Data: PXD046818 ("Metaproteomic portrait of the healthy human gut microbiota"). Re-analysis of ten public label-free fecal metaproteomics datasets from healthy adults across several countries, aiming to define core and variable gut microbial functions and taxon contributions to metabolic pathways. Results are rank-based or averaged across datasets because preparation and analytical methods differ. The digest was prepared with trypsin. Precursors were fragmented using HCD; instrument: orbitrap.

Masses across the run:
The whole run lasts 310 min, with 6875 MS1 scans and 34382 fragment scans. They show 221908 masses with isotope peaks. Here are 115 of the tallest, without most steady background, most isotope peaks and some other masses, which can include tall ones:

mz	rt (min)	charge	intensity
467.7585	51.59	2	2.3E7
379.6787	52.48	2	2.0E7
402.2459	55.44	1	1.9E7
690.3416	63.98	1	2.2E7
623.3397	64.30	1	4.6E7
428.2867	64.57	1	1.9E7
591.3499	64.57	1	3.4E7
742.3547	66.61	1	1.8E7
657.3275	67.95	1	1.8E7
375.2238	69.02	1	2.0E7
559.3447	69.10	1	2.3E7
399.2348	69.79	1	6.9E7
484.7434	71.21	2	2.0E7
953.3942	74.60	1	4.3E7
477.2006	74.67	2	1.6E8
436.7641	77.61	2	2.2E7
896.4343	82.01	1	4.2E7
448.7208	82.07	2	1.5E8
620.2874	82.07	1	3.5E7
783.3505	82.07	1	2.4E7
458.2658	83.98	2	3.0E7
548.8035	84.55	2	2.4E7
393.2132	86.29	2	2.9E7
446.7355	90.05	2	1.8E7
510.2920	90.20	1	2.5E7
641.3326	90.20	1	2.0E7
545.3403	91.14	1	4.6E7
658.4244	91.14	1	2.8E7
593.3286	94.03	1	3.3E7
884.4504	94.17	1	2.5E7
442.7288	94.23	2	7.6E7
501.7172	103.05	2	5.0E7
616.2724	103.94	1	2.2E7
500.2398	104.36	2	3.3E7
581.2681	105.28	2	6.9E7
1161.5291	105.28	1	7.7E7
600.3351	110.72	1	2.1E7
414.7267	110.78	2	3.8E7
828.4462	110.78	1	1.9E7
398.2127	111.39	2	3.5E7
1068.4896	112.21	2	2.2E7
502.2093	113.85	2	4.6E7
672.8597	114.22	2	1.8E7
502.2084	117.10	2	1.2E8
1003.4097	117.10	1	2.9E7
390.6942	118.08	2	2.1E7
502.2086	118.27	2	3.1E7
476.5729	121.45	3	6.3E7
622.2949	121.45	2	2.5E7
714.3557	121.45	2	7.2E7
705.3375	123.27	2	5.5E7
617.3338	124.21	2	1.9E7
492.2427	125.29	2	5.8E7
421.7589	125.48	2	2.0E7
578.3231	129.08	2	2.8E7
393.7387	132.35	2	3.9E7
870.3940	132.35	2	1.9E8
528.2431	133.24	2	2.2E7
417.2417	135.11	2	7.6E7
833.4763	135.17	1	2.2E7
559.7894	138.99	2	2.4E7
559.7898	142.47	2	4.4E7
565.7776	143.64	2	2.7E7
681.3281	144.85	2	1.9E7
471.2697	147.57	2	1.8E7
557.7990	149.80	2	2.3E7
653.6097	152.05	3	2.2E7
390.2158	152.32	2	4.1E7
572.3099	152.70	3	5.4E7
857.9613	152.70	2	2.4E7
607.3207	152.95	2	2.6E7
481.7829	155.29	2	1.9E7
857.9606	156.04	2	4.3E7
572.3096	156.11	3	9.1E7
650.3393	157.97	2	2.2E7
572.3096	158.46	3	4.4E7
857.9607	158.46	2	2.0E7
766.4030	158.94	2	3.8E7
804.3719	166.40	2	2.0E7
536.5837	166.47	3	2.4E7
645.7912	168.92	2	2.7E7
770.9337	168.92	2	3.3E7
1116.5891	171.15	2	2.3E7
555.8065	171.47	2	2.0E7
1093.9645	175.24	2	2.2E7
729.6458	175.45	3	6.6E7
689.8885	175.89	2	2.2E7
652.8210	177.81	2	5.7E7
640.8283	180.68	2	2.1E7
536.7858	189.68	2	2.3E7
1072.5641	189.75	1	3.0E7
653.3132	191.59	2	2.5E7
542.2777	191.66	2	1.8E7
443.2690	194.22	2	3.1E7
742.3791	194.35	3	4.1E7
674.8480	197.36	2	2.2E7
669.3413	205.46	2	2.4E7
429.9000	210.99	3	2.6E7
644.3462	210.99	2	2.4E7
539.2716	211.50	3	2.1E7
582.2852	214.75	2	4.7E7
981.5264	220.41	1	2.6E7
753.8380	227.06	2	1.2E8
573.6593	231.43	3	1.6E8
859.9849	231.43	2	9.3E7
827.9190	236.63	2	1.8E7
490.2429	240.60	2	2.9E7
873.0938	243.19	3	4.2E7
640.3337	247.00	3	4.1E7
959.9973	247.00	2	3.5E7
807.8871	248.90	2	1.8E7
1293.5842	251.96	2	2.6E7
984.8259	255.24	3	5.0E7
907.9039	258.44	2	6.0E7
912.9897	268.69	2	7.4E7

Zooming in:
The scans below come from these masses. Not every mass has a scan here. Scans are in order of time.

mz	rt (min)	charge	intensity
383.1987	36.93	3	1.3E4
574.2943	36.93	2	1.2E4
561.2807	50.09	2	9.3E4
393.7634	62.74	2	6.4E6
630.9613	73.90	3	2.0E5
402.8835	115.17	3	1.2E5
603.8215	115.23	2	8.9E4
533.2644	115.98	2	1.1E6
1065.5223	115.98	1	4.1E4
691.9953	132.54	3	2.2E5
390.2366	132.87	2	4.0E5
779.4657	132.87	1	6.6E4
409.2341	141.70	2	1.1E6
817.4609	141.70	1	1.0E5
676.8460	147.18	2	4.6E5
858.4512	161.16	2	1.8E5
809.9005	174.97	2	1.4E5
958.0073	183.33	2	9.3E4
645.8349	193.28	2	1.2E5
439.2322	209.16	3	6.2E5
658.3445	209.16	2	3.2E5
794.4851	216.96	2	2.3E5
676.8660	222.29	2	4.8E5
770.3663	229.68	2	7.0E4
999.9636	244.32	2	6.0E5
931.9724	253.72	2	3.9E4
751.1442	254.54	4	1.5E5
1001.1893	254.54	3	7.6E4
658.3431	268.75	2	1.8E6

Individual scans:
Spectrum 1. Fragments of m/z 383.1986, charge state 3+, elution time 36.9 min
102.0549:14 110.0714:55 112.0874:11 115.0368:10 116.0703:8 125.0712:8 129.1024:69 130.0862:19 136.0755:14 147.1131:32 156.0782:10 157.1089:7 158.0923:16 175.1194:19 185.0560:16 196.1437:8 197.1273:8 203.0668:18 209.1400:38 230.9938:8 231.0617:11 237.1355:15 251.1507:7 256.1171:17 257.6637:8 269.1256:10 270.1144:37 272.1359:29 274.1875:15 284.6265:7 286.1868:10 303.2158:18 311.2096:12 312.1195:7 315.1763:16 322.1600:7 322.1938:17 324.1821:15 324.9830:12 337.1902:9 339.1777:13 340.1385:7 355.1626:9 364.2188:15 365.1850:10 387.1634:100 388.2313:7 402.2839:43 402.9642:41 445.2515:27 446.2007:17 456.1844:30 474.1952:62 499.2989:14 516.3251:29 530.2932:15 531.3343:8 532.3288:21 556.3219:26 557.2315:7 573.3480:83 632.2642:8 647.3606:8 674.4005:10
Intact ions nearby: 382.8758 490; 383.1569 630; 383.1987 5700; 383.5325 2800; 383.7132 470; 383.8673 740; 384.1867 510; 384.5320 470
Potential peptides:
1) RDDSTGNVRK [99%]
Peak annotations: immonium R-NH3 = 112.0874; y1-H2O = 129.1024; y1-NH3 = 130.0862; y1 = 147.1131; int. DS-H2O = 185.0560; int. DS = 203.0668; int. DD = 231.0617; b2 = 272.1359; y2-NH3 = 286.1868; y2 = 303.2158; b3 = 387.1634; y3 = 402.2839; a4 = 446.2007; b4-H2O = 456.1844; b4 = 474.1952; y4-NH3 = 499.2989; y4 = 516.3251; y5-NH3 = 556.3219; b5-H2O = 557.2315; y5 = 573.3480; b6 = 632.2642; y6 = 674.4005

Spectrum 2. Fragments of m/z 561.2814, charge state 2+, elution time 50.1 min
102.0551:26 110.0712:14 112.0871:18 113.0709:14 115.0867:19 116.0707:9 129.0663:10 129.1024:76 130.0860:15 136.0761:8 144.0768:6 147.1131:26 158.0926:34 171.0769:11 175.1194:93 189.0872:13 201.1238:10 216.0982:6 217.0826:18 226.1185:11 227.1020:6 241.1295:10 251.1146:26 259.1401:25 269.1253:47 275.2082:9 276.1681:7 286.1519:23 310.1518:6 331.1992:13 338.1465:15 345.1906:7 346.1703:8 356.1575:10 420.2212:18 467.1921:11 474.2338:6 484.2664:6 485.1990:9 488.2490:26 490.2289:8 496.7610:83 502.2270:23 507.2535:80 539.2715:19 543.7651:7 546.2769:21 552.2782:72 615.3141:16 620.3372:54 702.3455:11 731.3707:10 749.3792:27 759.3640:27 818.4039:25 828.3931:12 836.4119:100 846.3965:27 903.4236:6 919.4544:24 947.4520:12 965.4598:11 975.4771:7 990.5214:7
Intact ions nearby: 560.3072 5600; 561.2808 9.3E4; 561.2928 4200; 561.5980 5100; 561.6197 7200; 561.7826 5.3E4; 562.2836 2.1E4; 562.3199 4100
Potential peptides:
1) ERSEISGSTR [99%]
Peak annotations: a1 = 102.0551; immonium R-NH3 = 112.0871; y1-NH3 = 158.0926; int. ST-H2O = 171.0769; y1 = 175.1194; int. ST = 189.0872; int. IS = 201.1238; int. SE = 217.0826; y2-NH3 = 259.1401; b2-NH3 = 269.1253; y2 = 276.1681; b2 = 286.1519; a3 = 345.1906; y3-NH3 = 346.1703; b3-NH3 = 356.1575; y4 = 420.2212; a4 = 474.2338; b4-NH3 = 485.1990; y9-NH3++ = 488.2490; y5-NH3 = 490.2289; y9++ = 496.7610; b4 = 502.2270; y5 = 507.2535; precursor-H2O++ = 552.2782; b5 = 615.3141; y6 = 620.3372; b6 = 702.3455; y7-H2O = 731.3707; y7 = 749.3792; b7 = 759.3640; y8-H2O = 818.4039; b8-H2O = 828.3931; y8 = 836.4119; b8 = 846.3965; a9 = 919.4544; b9 = 947.4520

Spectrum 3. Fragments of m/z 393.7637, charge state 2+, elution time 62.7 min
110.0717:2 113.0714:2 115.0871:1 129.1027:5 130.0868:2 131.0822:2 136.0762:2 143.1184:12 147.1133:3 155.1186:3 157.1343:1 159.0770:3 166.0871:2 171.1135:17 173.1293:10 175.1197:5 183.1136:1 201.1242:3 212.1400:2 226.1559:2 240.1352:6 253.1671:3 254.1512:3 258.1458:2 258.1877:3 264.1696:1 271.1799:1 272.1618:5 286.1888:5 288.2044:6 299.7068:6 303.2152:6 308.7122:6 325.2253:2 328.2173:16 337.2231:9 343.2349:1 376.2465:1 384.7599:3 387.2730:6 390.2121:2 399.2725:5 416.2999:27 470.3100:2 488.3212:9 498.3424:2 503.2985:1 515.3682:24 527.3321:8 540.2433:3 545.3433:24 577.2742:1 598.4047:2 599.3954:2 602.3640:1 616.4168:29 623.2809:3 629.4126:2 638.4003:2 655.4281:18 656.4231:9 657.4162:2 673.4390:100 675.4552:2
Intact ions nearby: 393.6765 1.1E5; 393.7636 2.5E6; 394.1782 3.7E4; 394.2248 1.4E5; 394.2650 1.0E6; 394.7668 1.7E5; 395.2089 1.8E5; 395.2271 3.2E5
Potential peptides:
1) LGTVIRK [50%]
2) LGTVLRK [50%]
Mass alone cannot separate the I and L versions.
Peak annotations, assuming the first: y1-H2O = 129.1027; y1-NH3 = 130.0868; int. GT-CO = 131.0822; a2 = 143.1184; y1 = 147.1133; int. GT = 159.0770; b2 = 171.1135; int. TV-CO = 173.1293; int. TV-H2O = 183.1136; int. TV = 201.1242; int. GTV-H2O = 240.1352; b3-H2O = 254.1512; int. GTV = 258.1458; y4++ = 258.1877; b3 = 272.1618; y2-NH3 = 286.1888; y5-H2O++ = 299.7068; y2 = 303.2152; y5++ = 308.7122; y6-H2O++ = 328.2173; y6++ = 337.2231; precursor-H2O++ = 384.7599; y3-NH3 = 399.2725; y3 = 416.2999; int. TVIR = 470.3100; y4-NH3 = 498.3424; y4 = 515.3682; y5-H2O = 598.4047; y5-NH3 = 599.3954; y5 = 616.4168; y6-H2O = 655.4281; y6 = 673.4390

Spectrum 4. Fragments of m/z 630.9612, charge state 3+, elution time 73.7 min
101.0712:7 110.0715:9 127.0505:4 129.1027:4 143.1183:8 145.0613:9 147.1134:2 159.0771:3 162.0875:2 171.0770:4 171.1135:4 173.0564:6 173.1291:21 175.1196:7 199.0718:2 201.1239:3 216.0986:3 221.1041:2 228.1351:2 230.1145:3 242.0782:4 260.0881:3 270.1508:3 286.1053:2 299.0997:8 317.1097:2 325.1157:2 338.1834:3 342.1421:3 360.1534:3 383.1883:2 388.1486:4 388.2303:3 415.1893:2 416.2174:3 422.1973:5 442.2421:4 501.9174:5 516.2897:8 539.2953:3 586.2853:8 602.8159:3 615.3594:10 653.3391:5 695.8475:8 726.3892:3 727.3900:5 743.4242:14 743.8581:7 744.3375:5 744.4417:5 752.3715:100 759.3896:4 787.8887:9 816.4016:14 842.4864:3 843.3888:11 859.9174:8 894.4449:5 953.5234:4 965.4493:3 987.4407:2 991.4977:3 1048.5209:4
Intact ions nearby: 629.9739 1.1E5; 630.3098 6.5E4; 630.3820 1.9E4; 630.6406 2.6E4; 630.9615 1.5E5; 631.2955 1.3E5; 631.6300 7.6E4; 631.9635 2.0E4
Potential peptides:
1) GDSGAP[Oxidation]GERGPP[Oxidation]GAGGPP[Oxidation]GPR [70%]
Peak annotations: a2 = 145.0613; int. P[Oxidation]G = 171.0770; b2 = 173.0564; y1 = 175.1196; int. SGA = 216.0986; b3-H2O = 242.0782; b3 = 260.0881; y5++ = 270.1508; b4-H2O = 299.0997; b4 = 317.1097; a5 = 360.1534; b5 = 388.1486; y4 = 442.2421; y5 = 539.2953; y13++ = 602.8159; y7 = 653.3391; y15++ = 695.8475; y16-NH3++ = 743.8581; y16++ = 752.3715; y17++ = 787.8887; y18++ = 816.4016; y19++ = 859.9174; y10 = 894.4449; y11 = 991.4977; y12 = 1048.5209

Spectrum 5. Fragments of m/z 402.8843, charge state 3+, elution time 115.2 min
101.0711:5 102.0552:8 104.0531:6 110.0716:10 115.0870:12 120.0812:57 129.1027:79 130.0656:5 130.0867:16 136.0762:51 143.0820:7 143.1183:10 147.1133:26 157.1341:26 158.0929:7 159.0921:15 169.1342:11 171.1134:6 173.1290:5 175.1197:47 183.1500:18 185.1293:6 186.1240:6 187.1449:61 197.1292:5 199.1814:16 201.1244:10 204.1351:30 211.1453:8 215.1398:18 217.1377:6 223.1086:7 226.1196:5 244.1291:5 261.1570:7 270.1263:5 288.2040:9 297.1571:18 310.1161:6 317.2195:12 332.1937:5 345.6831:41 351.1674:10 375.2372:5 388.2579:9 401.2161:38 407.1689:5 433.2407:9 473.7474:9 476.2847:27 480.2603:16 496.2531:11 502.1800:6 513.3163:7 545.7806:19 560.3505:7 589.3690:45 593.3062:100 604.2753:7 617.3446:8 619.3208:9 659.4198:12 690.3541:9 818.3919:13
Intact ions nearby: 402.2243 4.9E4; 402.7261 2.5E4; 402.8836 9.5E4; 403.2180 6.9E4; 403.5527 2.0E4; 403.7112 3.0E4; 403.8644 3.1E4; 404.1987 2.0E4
Potential peptides:
1) IFKDDAEALGK [99%]
Peak annotations: immonium E = 102.0552; immonium F = 120.0812; y1-H2O = 129.1027; y1-NH3 = 130.0867; y1 = 147.1133; b3-H2O++ = 186.1240; y2 = 204.1351; b4-NH3++ = 244.1291; b2 = 261.1570; y3 = 317.2195; y4 = 388.2579; y9++ = 473.7474; b6 = 690.3541; y8 = 818.3919

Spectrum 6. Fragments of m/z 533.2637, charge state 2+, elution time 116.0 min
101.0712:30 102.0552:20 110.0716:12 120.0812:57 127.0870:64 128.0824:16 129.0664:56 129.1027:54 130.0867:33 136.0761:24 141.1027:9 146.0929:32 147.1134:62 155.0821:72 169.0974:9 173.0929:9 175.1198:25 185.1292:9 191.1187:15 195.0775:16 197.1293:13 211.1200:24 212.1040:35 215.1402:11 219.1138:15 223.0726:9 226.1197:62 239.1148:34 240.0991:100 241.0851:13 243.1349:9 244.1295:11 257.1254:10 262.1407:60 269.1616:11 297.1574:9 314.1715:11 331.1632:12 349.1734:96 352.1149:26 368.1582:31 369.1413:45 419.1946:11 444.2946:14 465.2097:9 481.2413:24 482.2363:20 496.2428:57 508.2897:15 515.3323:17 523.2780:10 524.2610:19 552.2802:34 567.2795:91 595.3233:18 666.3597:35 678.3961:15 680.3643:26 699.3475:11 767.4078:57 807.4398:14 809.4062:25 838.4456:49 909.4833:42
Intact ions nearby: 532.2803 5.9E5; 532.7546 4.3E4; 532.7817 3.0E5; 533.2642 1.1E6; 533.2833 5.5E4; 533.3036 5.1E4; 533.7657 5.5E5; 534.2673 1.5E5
Potential peptides:
1) QQEIAFSDK [99%]
Peak annotations: a1 = 101.0712; immonium E = 102.0552; immonium F = 120.0812; y1-H2O = 129.1027; y1-NH3 = 130.0867; y1 = 147.1134; int. IA = 185.1292; int. AF-CO = 191.1187; int. EI-CO = 215.1402; int. AF = 219.1138; b2-H2O = 239.1148; b2-NH3 = 240.0991; int. EI = 243.1349; y2-H2O = 244.1295; b2 = 257.1254; y2 = 262.1407; int. EIA = 314.1715; y3-H2O = 331.1632; y3 = 349.1734; b3-H2O = 368.1582; b3-NH3 = 369.1413; b4-H2O = 481.2413; y4 = 496.2428; precursor-H2O++ = 524.2610; b5-H2O = 552.2802; y5 = 567.2795; y6 = 680.3643; b6-H2O = 699.3475; y7 = 809.4062

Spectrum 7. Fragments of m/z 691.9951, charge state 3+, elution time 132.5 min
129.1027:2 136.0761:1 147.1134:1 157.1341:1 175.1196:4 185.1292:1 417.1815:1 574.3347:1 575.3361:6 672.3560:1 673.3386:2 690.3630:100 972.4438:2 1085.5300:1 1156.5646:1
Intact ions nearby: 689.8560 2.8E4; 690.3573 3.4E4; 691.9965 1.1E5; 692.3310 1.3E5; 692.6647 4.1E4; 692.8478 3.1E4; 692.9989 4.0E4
Potential peptides:
1) LATEM[Oxidation]GADLAINSHTEDAAK [90%]
Peak annotations: y1-H2O = 129.1027; y1 = 147.1134; a2 = 157.1341; b2 = 185.1292; y9 = 972.4438; y10 = 1085.5300; y11 = 1156.5646

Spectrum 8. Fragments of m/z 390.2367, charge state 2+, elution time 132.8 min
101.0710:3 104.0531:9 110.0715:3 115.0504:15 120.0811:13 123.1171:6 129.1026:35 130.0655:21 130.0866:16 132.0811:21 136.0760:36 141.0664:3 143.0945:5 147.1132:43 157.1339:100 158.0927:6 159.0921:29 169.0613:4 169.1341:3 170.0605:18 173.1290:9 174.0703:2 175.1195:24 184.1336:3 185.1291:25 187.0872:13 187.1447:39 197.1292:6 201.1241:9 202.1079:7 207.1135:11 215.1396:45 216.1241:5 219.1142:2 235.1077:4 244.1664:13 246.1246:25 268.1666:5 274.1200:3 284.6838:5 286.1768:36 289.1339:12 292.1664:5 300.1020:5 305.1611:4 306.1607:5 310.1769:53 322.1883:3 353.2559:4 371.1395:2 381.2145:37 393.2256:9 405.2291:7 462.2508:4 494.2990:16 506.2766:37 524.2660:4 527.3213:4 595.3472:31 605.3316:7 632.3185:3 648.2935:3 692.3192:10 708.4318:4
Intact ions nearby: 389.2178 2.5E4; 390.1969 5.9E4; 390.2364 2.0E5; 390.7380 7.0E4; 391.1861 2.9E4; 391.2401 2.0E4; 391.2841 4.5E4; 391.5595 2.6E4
Potential peptides:
1) ALTLAYK [99%]
Peak annotations: y1-H2O = 129.1026; y1-NH3 = 130.0866; immonium Y = 136.0760; y1 = 147.1132; a2 = 157.1339; b2 = 185.1291; int. LT-CO = 187.1447; int. LT-H2O = 197.1292; int. AY-CO = 207.1135; int. LT = 215.1396; int. AY = 235.1077; b3-H2O = 268.1666; b3 = 286.1768; y2-H2O = 292.1664; y2 = 310.1769; y3 = 381.2145; y4 = 494.2990; y5 = 595.3472; y6 = 708.4318

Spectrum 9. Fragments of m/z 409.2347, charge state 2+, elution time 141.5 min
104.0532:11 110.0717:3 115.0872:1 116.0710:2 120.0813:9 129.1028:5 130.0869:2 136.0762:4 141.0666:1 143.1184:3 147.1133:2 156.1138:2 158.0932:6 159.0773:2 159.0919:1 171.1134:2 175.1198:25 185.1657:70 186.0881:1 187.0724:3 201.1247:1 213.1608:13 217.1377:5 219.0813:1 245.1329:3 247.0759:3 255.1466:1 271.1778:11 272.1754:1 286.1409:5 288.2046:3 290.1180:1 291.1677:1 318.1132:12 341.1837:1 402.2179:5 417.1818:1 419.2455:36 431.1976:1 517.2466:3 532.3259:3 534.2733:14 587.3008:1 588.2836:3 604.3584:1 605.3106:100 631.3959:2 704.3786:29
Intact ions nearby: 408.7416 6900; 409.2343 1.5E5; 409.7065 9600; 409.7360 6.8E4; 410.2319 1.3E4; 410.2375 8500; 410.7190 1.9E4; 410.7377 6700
Potential peptides:
1) LVADMIR [99%]
Peak annotations: immonium M = 104.0532; int. VA-CO = 143.1184; y1-NH3 = 158.0932; int. AD-CO = 159.0773; int. VA = 171.1134; y1 = 175.1198; a2 = 185.1657; int. AD = 187.0724; b2 = 213.1608; int. MI-CO = 217.1377; int. DM-CO = 219.0813; int. MI = 245.1329; int. DM = 247.0759; y2-NH3 = 271.1778; int. VAD = 286.1409; y2 = 288.2046; int. ADM = 318.1132; y3-NH3 = 402.2179; int. VADM = 417.1818; y3 = 419.2455; int. ADMI = 431.1976; y4-NH3 = 517.2466; y4 = 534.2733; y5-H2O = 587.3008; y5-NH3 = 588.2836; y5 = 605.3106; y6 = 704.3786

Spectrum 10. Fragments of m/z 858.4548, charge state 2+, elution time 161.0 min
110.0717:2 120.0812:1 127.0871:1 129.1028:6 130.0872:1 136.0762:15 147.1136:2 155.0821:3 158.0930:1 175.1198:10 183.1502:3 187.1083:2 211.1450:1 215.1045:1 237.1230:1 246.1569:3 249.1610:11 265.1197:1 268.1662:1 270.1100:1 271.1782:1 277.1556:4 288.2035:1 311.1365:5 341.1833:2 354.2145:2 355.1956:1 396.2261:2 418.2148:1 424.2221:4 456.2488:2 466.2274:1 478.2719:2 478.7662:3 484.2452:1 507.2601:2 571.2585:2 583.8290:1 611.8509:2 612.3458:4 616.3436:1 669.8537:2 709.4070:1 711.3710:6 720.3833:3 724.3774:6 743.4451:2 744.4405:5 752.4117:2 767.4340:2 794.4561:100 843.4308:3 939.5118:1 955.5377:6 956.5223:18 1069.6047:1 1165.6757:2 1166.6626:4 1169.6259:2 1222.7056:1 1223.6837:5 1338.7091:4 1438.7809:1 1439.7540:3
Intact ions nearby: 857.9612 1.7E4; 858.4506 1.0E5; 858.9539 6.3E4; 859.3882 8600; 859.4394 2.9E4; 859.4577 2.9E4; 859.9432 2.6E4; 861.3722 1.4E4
Potential peptides: not identified

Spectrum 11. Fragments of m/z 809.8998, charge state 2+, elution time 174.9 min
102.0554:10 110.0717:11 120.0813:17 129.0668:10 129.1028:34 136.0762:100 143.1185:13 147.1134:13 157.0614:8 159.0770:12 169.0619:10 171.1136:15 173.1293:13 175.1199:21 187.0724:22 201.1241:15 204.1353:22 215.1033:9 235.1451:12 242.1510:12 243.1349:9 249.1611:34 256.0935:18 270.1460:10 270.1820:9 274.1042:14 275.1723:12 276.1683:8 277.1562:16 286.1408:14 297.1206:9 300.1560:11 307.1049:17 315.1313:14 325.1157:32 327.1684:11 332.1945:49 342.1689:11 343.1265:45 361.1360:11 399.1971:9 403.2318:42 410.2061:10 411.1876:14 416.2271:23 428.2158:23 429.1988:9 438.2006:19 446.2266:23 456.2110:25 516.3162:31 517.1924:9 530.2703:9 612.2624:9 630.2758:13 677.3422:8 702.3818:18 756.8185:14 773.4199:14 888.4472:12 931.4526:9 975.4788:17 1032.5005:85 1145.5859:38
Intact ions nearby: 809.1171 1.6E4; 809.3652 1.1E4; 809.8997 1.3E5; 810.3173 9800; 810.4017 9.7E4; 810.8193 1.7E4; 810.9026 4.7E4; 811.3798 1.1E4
Potential peptides:
1) EGSSLLGSDAGELAGAGK [99%]
Peak annotations: a1 = 102.0554; int. AG = 129.0668; y1-H2O = 129.1028; int. LG-CO = 143.1185; y1 = 147.1134; a2 = 159.0770; b2-H2O = 169.0619; int. LG = 171.1136; int. SL-CO = 173.1293; b2 = 187.0724; int. SL = 201.1241; y2 = 204.1353; int. LAG = 242.1510; int. EL = 243.1349; b3-H2O = 256.0935; b3 = 274.1042; y3 = 275.1723; int. GEL = 300.1560; y4 = 332.1945; b4-H2O = 343.1265; b4 = 361.1360; y5 = 403.2318; b5-H2O = 456.2110; y6 = 516.3162; y8 = 702.3818; y9 = 773.4199; y10 = 888.4472; y11 = 975.4788; y12 = 1032.5005; y13 = 1145.5859

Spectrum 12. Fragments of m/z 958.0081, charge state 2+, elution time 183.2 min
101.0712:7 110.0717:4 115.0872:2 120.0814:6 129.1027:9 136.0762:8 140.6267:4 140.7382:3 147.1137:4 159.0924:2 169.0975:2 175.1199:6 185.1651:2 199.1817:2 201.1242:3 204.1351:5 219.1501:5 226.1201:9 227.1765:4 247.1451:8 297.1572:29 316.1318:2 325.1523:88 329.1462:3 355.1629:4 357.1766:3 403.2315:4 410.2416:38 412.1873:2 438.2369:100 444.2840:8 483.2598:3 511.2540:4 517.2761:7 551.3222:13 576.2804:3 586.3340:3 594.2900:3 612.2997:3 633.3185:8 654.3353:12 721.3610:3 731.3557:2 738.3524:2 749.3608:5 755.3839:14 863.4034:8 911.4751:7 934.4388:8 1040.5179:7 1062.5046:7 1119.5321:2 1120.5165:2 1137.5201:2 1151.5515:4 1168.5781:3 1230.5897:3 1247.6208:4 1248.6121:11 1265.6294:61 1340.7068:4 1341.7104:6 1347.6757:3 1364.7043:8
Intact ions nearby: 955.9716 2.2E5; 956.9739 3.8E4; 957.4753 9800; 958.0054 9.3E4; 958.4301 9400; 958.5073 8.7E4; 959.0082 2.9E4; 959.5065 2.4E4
Potential peptides:
1) [Gln->pyro-Glu]-QNVLLVPQEGVTHNAQGK [99%]
Peak annotations: immonium Q = 101.0712; immonium H = 110.0717; y1-H2O = 129.1027; y1 = 147.1137; int. LL-CO = 199.1817; int. VT = 201.1242; y2 = 204.1351; int. PQ = 226.1201; int. LL = 227.1765; a3 = 297.1572; b3 = 325.1523; int. PQE = 355.1629; y4 = 403.2315; a4 = 410.2416; int. PQEG = 412.1873; b4 = 438.2369; int. PQEGV = 511.2540; y5 = 517.2761; b5 = 551.3222; y11-NH3++ = 576.2804; int. PQEGVT = 612.2997; y12++ = 633.3185; y6 = 654.3353; y7-NH3 = 738.3524; y7 = 755.3839; y9 = 911.4751; y10 = 1040.5179; y11-NH3 = 1151.5515; y11 = 1168.5781; y12-H2O = 1247.6208; y12-NH3 = 1248.6121; y12 = 1265.6294; y13-NH3 = 1347.6757; y13 = 1364.7043

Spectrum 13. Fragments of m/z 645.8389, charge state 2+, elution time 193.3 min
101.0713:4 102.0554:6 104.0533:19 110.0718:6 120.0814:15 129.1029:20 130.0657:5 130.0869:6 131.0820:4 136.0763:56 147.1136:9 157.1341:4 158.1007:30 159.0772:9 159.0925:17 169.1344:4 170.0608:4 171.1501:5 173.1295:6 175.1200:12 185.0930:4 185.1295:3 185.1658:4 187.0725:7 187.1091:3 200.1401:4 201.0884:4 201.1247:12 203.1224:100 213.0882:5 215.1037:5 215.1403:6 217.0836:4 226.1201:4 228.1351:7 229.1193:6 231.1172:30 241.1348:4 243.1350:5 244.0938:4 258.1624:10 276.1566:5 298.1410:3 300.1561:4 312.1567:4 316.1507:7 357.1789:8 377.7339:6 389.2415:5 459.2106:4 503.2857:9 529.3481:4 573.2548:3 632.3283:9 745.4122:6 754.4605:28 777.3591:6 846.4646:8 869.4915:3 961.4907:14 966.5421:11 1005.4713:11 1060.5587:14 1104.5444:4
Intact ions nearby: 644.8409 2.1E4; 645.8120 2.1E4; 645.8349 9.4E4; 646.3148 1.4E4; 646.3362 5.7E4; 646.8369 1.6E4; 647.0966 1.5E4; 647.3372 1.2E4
Potential peptides:
1) MVVDTLENLEK [99%]
Peak annotations: immonium E = 102.0554; immonium M = 104.0533; y1-H2O = 129.1029; y1-NH3 = 130.0869; y1 = 147.1136; a2 = 203.1224; b2 = 231.1172; y2 = 276.1566; int. VDT-H2O = 298.1410; int. VDT = 316.1507; int. LEN = 357.1789; y3 = 389.2415; int. DTLE = 459.2106; y4 = 503.2857; y5 = 632.3283; y6 = 745.4122; y7 = 846.4646; y8 = 961.4907; y9 = 1060.5587
Further peaks fit a co-eluting peptide: SAYPDPQALIGR [z=2] - b2 = 159.0772; y1 = 175.1200; y5 = 529.3481; y7 = 754.4605; y8 = 869.4915; y9 = 966.5421

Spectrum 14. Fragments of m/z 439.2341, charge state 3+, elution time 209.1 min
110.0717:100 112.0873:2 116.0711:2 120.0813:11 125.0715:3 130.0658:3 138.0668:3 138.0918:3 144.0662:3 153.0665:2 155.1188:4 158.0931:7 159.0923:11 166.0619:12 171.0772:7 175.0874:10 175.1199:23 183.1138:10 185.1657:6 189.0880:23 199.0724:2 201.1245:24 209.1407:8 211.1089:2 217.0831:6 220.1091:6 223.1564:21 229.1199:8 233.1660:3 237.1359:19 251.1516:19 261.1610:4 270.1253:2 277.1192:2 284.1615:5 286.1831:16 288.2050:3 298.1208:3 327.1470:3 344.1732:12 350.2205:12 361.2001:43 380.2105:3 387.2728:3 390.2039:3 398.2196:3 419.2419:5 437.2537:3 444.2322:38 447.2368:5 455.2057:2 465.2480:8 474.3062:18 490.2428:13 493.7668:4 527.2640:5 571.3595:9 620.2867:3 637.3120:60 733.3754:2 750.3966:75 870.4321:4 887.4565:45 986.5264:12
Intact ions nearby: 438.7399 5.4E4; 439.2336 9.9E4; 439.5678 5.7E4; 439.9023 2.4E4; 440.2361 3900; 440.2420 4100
Potential peptides:
1) [Formyl]-TSIVHLFEWR [60%]
2) TS[Formyl]IVHLFEWR [15%]
3) T[Formyl]SIVHLFEWR [10%]
The peaks do not settle the modification site.
Peak annotations, assuming the first: immonium H = 110.0717; immonium R-NH3 = 112.0873; immonium F = 120.0813; y1-NH3 = 158.0931; immonium W = 159.0923; y1 = 175.1199; int. SI-H2O = 183.1138; a2 = 189.0880; b2-H2O = 199.0724; int. SI = 201.1245; int. VH-CO = 209.1407; b2 = 217.0831; int. HL-CO = 223.1564; int. LF-CO = 233.1660; int. VH = 237.1359; int. HL = 251.1516; int. LF = 261.1610; int. FE = 277.1192; y2-NH3 = 344.1732; int. IVH = 350.2205; y2 = 361.2001; int. LFE = 390.2039; int. HLF = 398.2196; int. SIVH = 437.2537; y6++ = 444.2322; y3 = 490.2428; y7++ = 493.7668; int. HLFE = 527.2640; y4-NH3 = 620.2867; y4 = 637.3120; y5-NH3 = 733.3754; y5 = 750.3966; y6-NH3 = 870.4321; y6 = 887.4565; y7 = 986.5264

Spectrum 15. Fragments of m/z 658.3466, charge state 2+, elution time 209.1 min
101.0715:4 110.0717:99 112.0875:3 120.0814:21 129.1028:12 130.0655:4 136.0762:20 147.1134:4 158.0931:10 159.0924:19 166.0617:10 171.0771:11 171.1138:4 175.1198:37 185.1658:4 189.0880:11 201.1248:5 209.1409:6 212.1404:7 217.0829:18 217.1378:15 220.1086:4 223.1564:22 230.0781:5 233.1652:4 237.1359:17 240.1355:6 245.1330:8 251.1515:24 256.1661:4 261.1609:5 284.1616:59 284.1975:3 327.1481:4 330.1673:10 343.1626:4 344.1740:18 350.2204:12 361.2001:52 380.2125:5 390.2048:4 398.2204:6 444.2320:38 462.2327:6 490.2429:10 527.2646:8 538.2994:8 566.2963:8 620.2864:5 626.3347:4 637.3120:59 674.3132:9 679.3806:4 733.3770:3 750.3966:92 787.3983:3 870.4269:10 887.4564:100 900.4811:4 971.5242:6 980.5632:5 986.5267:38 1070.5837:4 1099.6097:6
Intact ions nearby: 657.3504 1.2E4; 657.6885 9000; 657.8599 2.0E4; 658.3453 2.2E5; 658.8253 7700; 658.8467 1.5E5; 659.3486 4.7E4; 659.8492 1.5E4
Potential peptides:
1) [Formyl]-TSIVHLFEWR [75%]
2) TS[Formyl]IVHLFEWR [10%]
3) T[Formyl]SIVHLFEWR [5%]
The peaks do not settle the modification site.
Peak annotations, assuming the first: immonium H = 110.0717; immonium R-NH3 = 112.0875; immonium F = 120.0814; y1-NH3 = 158.0931; immonium W = 159.0924; y1 = 175.1198; a2 = 189.0880; int. SI = 201.1248; int. VH-CO = 209.1409; b2 = 217.0829; int. HL-CO = 223.1564; int. LF-CO = 233.1652; int. VH = 237.1359; int. HL = 251.1515; int. LF = 261.1609; b3 = 330.1673; y2-NH3 = 344.1740; int. IVH = 350.2204; y2 = 361.2001; int. LFE = 390.2048; int. HLF = 398.2204; y6++ = 444.2320; y3 = 490.2429; int. HLFE = 527.2646; a5 = 538.2994; b5 = 566.2963; y4-NH3 = 620.2864; y4 = 637.3120; b6 = 679.3806; y5-NH3 = 733.3770; y5 = 750.3966; y6-NH3 = 870.4269; y6 = 887.4564; y7 = 986.5267; y8 = 1099.6097

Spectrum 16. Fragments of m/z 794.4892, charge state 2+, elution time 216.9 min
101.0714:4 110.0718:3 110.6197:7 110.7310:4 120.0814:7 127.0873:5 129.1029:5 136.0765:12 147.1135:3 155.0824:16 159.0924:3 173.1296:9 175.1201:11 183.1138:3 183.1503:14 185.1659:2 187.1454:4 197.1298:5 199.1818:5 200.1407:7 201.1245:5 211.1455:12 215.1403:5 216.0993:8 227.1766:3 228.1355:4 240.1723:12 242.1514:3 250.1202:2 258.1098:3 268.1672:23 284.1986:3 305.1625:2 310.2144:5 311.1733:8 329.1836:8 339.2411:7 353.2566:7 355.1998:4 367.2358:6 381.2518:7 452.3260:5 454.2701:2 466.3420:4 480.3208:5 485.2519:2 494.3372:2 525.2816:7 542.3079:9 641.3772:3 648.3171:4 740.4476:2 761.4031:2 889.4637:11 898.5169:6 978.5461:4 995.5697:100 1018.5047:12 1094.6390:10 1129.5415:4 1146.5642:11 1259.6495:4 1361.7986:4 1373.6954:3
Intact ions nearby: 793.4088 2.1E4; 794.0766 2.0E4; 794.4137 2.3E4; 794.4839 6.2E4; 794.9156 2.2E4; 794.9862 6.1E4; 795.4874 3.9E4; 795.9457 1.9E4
Potential peptides:
1) LLGPIVPGTVVPNGVR [99%]
Peak annotations: y1 = 175.1201; a2 = 199.1818; b2 = 227.1766; int. LGP = 268.1672; b3 = 284.1986; int. PIV = 310.2144; int. VPN = 311.1733; a4 = 353.2566; int. VPGT = 355.1998; int. GPIV = 367.2358; b4 = 381.2518; int. PGTVV = 454.2701; a5 = 466.3420; b5 = 494.3372; y5-NH3 = 525.2816; y5 = 542.3079; y6 = 641.3772; y7 = 740.4476; y9 = 898.5169; y10-NH3 = 978.5461; y10 = 995.5697; y11 = 1094.6390; y14 = 1361.7986

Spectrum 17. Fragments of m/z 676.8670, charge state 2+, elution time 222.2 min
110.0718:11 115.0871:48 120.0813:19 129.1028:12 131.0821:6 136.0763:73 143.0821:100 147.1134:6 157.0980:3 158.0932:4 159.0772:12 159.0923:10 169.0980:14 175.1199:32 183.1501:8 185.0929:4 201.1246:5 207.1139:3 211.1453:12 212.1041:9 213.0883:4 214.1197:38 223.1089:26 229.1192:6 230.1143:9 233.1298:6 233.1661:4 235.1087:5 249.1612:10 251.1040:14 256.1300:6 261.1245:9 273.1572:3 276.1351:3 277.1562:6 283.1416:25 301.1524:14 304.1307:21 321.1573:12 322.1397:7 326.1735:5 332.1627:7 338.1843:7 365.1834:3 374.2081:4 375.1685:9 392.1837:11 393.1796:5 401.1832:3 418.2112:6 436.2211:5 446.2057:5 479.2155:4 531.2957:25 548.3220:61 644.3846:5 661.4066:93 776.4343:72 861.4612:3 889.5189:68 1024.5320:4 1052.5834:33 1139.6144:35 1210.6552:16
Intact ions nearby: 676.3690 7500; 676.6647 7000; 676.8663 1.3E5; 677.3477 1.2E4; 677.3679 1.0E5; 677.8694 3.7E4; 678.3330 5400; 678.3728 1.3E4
Potential peptides:
1) AAASYLDLPLYR [99%]
Peak annotations: a2 = 115.0871; int. AS-CO = 131.0821; immonium Y = 136.0763; b2 = 143.0821; y1-NH3 = 158.0932; int. AS = 159.0772; y1 = 175.1199; int. LP-CO = 183.1501; int. LD-CO = 201.1246; int. LP = 211.1453; int. AAS-H2O = 212.1041; b3 = 214.1197; int. SY-CO = 223.1089; int. LD = 229.1192; int. AAS = 230.1143; int. YL-CO = 249.1612; int. SY = 251.1040; a4 = 273.1572; int. YL = 277.1562; b4-H2O = 283.1416; b4 = 301.1524; int. ASY-H2O = 304.1307; y2-NH3 = 321.1573; int. ASY = 322.1397; int. DLP = 326.1735; y2 = 338.1843; int. PLY = 374.2081; int. YLD = 392.1837; int. AASY = 393.1796; b5-H2O = 446.2057; int. SYLD = 479.2155; y4-NH3 = 531.2957; y4 = 548.3220; y5-NH3 = 644.3846; y5 = 661.4066; y6 = 776.4343; y7 = 889.5189; y8 = 1052.5834; y9 = 1139.6144; y10 = 1210.6552

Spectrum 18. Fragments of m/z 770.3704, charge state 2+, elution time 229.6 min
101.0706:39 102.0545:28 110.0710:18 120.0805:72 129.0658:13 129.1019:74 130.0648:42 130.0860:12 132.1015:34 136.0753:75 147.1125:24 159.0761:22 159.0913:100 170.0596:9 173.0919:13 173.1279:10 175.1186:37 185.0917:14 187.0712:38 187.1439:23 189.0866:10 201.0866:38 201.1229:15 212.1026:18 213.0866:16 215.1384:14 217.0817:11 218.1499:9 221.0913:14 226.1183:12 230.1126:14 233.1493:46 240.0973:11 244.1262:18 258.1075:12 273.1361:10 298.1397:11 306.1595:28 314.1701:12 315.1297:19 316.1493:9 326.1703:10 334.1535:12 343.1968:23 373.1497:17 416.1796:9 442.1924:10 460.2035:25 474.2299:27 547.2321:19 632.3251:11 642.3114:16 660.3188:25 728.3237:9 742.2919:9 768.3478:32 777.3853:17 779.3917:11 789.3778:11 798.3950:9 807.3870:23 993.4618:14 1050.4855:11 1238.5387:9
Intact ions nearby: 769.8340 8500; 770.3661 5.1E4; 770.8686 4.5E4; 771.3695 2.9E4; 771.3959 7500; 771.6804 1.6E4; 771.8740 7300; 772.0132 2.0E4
Potential peptides:
1) TDKDSLFWGEQTI [99%]
Peak annotations: immonium Q = 101.0706; immonium E = 102.0545; immonium F = 120.0805; y1 = 132.1015; immonium W = 159.0913; a2 = 189.0866; y2-H2O = 215.1384; b2 = 217.0817; y2 = 233.1493; int. DSL-H2O = 298.1397; int. GEQ = 315.1297; int. DSL = 316.1493; y3-H2O = 343.1968; int. WGE = 373.1497; int. GEQT = 416.1796; b4-H2O = 442.1924; b4 = 460.2035; b5 = 547.2321; a6 = 632.3251; b6-H2O = 642.3114; b6 = 660.3188; a7 = 779.3917; b7-H2O = 789.3778; b7 = 807.3870; b8 = 993.4618; b9 = 1050.4855

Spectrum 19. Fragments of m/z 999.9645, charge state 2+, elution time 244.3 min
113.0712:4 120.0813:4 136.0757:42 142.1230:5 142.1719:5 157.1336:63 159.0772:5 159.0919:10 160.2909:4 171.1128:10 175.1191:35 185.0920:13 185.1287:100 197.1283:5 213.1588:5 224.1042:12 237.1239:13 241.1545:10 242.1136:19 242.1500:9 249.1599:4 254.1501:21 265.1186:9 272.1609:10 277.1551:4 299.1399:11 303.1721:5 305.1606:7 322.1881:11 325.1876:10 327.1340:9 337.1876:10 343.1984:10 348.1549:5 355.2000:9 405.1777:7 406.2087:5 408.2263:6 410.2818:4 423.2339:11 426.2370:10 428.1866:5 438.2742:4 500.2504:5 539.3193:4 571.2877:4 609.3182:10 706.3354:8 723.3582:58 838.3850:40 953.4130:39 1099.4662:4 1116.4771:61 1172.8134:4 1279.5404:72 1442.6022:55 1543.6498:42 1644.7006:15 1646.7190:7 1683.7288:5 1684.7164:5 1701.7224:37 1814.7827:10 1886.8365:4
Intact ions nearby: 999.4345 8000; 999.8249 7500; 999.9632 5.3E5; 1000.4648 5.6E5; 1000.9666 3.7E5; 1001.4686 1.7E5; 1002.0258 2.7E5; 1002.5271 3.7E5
Potential peptides:
1) IALGTTYYYDDNWTFR [99%]
Peak annotations: immonium F = 120.0813; immonium Y = 136.0757; a2 = 157.1336; int. GT = 159.0772; immonium W = 159.0919; int. LG = 171.1128; y1 = 175.1191; b2 = 185.1287; int. TY-CO = 237.1239; int. ALG = 242.1500; int. LGT-H2O = 254.1501; int. TY = 265.1186; int. LGT = 272.1609; int. YY-CO = 299.1399; y2-NH3 = 305.1606; y2 = 322.1881; int. YY = 327.1340; int. ALGT = 343.1984; y3-NH3 = 406.2087; y3 = 423.2339; b5-H2O = 438.2742; b6-H2O = 539.3193; y4 = 609.3182; y5-NH3 = 706.3354; y5 = 723.3582; y6 = 838.3850; y7 = 953.4130; y8 = 1116.4771; y9 = 1279.5404; y10 = 1442.6022; y11 = 1543.6498; y12 = 1644.7006; y13 = 1701.7224

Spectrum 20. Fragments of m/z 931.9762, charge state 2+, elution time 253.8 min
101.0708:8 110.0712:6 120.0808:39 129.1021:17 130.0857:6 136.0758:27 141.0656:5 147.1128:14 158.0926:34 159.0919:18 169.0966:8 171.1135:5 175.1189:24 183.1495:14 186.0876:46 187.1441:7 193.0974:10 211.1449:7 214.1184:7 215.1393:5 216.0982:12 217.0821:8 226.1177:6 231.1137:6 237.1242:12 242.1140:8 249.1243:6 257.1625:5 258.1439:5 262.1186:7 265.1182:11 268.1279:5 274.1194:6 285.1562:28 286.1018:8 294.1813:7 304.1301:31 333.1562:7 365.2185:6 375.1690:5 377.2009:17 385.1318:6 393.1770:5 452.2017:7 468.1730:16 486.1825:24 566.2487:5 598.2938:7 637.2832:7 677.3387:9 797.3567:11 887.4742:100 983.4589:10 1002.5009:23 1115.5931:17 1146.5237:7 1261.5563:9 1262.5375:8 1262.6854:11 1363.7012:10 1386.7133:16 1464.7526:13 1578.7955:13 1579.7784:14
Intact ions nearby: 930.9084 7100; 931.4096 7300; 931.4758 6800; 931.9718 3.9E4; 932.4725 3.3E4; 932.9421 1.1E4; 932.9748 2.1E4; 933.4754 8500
Potential peptides:
1) NAVNTTFLDPISTAWGR [99%]
Peak annotations: immonium F = 120.0808; a2 = 158.0926; immonium W = 159.0919; int. AV = 171.1135; y1 = 175.1189; int. PI-CO = 183.1495; b2 = 186.0876; int. PI = 211.1449; int. VN = 214.1184; int. NT = 216.0982; int. TF-H2O = 231.1137; int. TF = 249.1243; a3 = 257.1625; b3-NH3 = 268.1279; b3 = 285.1562; y6 = 677.3387; y8 = 887.4742; y9 = 1002.5009; y10 = 1115.5931; y12 = 1363.7012; y13 = 1464.7526; y14 = 1578.7955

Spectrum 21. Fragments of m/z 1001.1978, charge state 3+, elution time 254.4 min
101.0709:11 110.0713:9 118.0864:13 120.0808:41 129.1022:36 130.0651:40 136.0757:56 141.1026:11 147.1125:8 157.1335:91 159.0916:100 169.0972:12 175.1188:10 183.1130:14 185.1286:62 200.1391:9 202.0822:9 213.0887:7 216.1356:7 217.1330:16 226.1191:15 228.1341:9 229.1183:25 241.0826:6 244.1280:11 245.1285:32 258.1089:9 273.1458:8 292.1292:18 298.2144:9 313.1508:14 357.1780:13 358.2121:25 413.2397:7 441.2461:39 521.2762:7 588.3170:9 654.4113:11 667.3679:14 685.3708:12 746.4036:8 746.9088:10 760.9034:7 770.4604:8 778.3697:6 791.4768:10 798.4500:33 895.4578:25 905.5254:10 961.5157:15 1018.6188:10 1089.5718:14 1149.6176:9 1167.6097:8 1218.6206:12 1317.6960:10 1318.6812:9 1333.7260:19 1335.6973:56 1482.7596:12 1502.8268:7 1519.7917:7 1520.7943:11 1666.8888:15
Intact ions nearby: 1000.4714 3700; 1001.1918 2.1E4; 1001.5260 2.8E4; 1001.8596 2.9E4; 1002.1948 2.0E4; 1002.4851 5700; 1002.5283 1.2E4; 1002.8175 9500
Potential peptides:
1) AILDKLHNLNSNWFPAGSKPFIYQEV [99%]
Peak annotations: immonium Q = 101.0709; immonium H = 110.0713; y1 = 118.0864; immonium F = 120.0808; immonium Y = 136.0757; int. PA-CO = 141.1026; a2 = 157.1335; immonium W = 159.0916; int. PA = 169.0972; b2 = 185.1286; int. NL-CO = 200.1391; int. NS = 202.0822; int. SK = 216.1356; int. FP-CO = 217.1330; int. PAG = 226.1191; int. NL = 228.1341; y2-H2O = 229.1183; int. DK = 244.1280; int. FP = 245.1285; int. QE = 258.1089; int. YQ = 292.1292; b3 = 298.2144; int. PAGS = 313.1508; y3-H2O = 357.1780; int. PFI = 358.2121; b4 = 413.2397; int. PAGSK = 441.2461; int. PFIY = 521.2762; b6 = 654.4113; b12++ = 667.3679; b7 = 791.4768; y7 = 895.4578; b8 = 905.5254; b9 = 1018.6188; y10 = 1167.6097; y12-H2O = 1317.6960; y12-NH3 = 1318.6812; b12 = 1333.7260; y12 = 1335.6973; y13 = 1482.7596; b13 = 1519.7917; b13 iso1 = 1520.7943; b14 = 1666.8888

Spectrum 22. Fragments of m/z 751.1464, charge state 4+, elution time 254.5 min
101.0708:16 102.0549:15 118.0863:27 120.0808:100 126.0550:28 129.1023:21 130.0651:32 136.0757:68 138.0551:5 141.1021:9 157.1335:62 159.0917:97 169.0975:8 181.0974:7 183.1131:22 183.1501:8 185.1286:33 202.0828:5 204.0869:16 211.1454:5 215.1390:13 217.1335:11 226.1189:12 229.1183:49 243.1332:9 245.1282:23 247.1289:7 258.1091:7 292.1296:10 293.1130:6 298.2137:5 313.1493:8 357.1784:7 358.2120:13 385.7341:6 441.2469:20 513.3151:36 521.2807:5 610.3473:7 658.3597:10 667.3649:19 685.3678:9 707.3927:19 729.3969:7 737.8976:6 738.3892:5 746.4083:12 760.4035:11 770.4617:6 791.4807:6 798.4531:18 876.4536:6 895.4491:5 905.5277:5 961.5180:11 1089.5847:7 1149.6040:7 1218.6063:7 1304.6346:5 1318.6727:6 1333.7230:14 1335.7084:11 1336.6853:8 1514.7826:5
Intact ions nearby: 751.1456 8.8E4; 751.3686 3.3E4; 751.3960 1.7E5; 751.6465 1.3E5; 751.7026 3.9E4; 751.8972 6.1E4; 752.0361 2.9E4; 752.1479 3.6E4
The same neutral mass as scan 21, in a different charge state and at about the same time. The peaks in common include scan 21's b3, b7, b8, b12, b12++, y1, y7 and y12.
Potential peptides:
1) AILDKLHNLNSNWFPAGSKPFIYQEV [90%]
Peak annotations: immonium Q = 101.0708; immonium E = 102.0549; y1 = 118.0863; immonium F = 120.0808; immonium Y = 136.0757; int. PA-CO = 141.1021; a2 = 157.1335; immonium W = 159.0917; int. PA = 169.0975; b2 = 185.1286; int. NS = 202.0828; int. FP-CO = 217.1335; int. PAG = 226.1189; y2-H2O = 229.1183; int. FP = 245.1282; y2 = 247.1289; int. QE = 258.1091; int. YQ = 292.1296; b3 = 298.2137; int. PAGS = 313.1493; y3-H2O = 357.1784; int. PFI = 358.2120; int. PAGSK = 441.2469; b11++ = 610.3473; b12-H2O++ = 658.3597; b12++ = 667.3649; b13++ = 760.4035; b7 = 791.4807; b23+++ = 876.4536; y7 = 895.4491; b8 = 905.5277; y10-H2O = 1149.6040; y12-NH3 = 1318.6727; b12 = 1333.7230; y12 = 1335.7084

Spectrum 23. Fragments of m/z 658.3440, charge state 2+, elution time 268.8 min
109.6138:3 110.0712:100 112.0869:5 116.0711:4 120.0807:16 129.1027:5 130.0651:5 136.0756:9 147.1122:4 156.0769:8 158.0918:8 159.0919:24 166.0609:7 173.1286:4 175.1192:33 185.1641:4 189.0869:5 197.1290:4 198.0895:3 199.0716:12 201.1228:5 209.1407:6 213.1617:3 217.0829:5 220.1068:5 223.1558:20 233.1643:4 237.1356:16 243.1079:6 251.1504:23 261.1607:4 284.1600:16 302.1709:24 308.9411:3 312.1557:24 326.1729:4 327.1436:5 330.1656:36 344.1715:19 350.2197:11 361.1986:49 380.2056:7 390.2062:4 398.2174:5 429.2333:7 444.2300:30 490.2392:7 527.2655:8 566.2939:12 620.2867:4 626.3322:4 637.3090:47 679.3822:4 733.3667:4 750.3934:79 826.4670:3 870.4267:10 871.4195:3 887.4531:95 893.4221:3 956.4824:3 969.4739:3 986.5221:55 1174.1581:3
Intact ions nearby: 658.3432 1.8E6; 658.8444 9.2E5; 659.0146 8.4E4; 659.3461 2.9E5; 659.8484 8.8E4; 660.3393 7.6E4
Potential peptides:
1) [Formyl]-TSIVHLFEWR [85%]
Peak annotations: immonium H = 110.0712; immonium R-NH3 = 112.0869; immonium F = 120.0807; y1-NH3 = 158.0918; immonium W = 159.0919; int. SI-CO = 173.1286; y1 = 175.1192; int. IV-CO = 185.1641; a2 = 189.0869; b2-H2O = 199.0716; int. SI = 201.1228; int. VH-CO = 209.1407; int. IV = 213.1617; b2 = 217.0829; int. HL-CO = 223.1558; int. LF-CO = 233.1643; int. VH = 237.1356; int. HL = 251.1504; int. LF = 261.1607; a3 = 302.1709; b3-H2O = 312.1557; b3 = 330.1656; y2-NH3 = 344.1715; int. IVH = 350.2197; y2 = 361.1986; int. HLF = 398.2174; b4 = 429.2333; y6++ = 444.2300; y3 = 490.2392; int. HLFE = 527.2655; b5 = 566.2939; y4-NH3 = 620.2867; y4 = 637.3090; b6 = 679.3822; y5-NH3 = 733.3667; y5 = 750.3934; y6-NH3 = 870.4267; y6 = 887.4531; y7 = 986.5221

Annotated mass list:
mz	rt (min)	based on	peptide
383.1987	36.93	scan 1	RDDSTGNVRK
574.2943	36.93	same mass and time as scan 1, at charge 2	RDDSTGNVRK
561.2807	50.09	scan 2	ERSEISGSTR
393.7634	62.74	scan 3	LGTVIRK (I or L uncertain)
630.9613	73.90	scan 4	GDSGAP[Oxidation]GERGPP[Oxidation]GAGGPP[Oxidation]GPR (uncertain)
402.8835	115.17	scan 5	IFKDDAEALGK
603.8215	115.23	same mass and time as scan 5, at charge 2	IFKDDAEALGK
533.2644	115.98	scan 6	QQEIAFSDK
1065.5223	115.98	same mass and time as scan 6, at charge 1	QQEIAFSDK
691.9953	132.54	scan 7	LATEM[Oxidation]GADLAINSHTEDAAK
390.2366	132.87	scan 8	ALTLAYK
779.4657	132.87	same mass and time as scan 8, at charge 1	ALTLAYK
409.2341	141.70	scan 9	LVADMIR
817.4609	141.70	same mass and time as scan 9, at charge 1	LVADMIR
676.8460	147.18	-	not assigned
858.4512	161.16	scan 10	not assigned
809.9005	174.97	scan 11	EGSSLLGSDAGELAGAGK
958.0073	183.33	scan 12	[Gln->pyro-Glu]-QNVLLVPQEGVTHNAQGK
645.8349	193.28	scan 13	MVVDTLENLEK
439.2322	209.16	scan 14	[Formyl]-TSIVHLFEWR (site uncertain)
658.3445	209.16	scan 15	[Formyl]-TSIVHLFEWR (site uncertain)
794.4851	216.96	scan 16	LLGPIVPGTVVPNGVR
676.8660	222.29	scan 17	AAASYLDLPLYR
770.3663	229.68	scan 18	TDKDSLFWGEQTI
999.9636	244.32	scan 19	IALGTTYYYDDNWTFR
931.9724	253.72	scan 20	NAVNTTFLDPISTAWGR
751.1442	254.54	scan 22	AILDKLHNLNSNWFPAGSKPFIYQEV
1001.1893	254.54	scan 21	AILDKLHNLNSNWFPAGSKPFIYQEV
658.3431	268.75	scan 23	[Formyl]-TSIVHLFEWR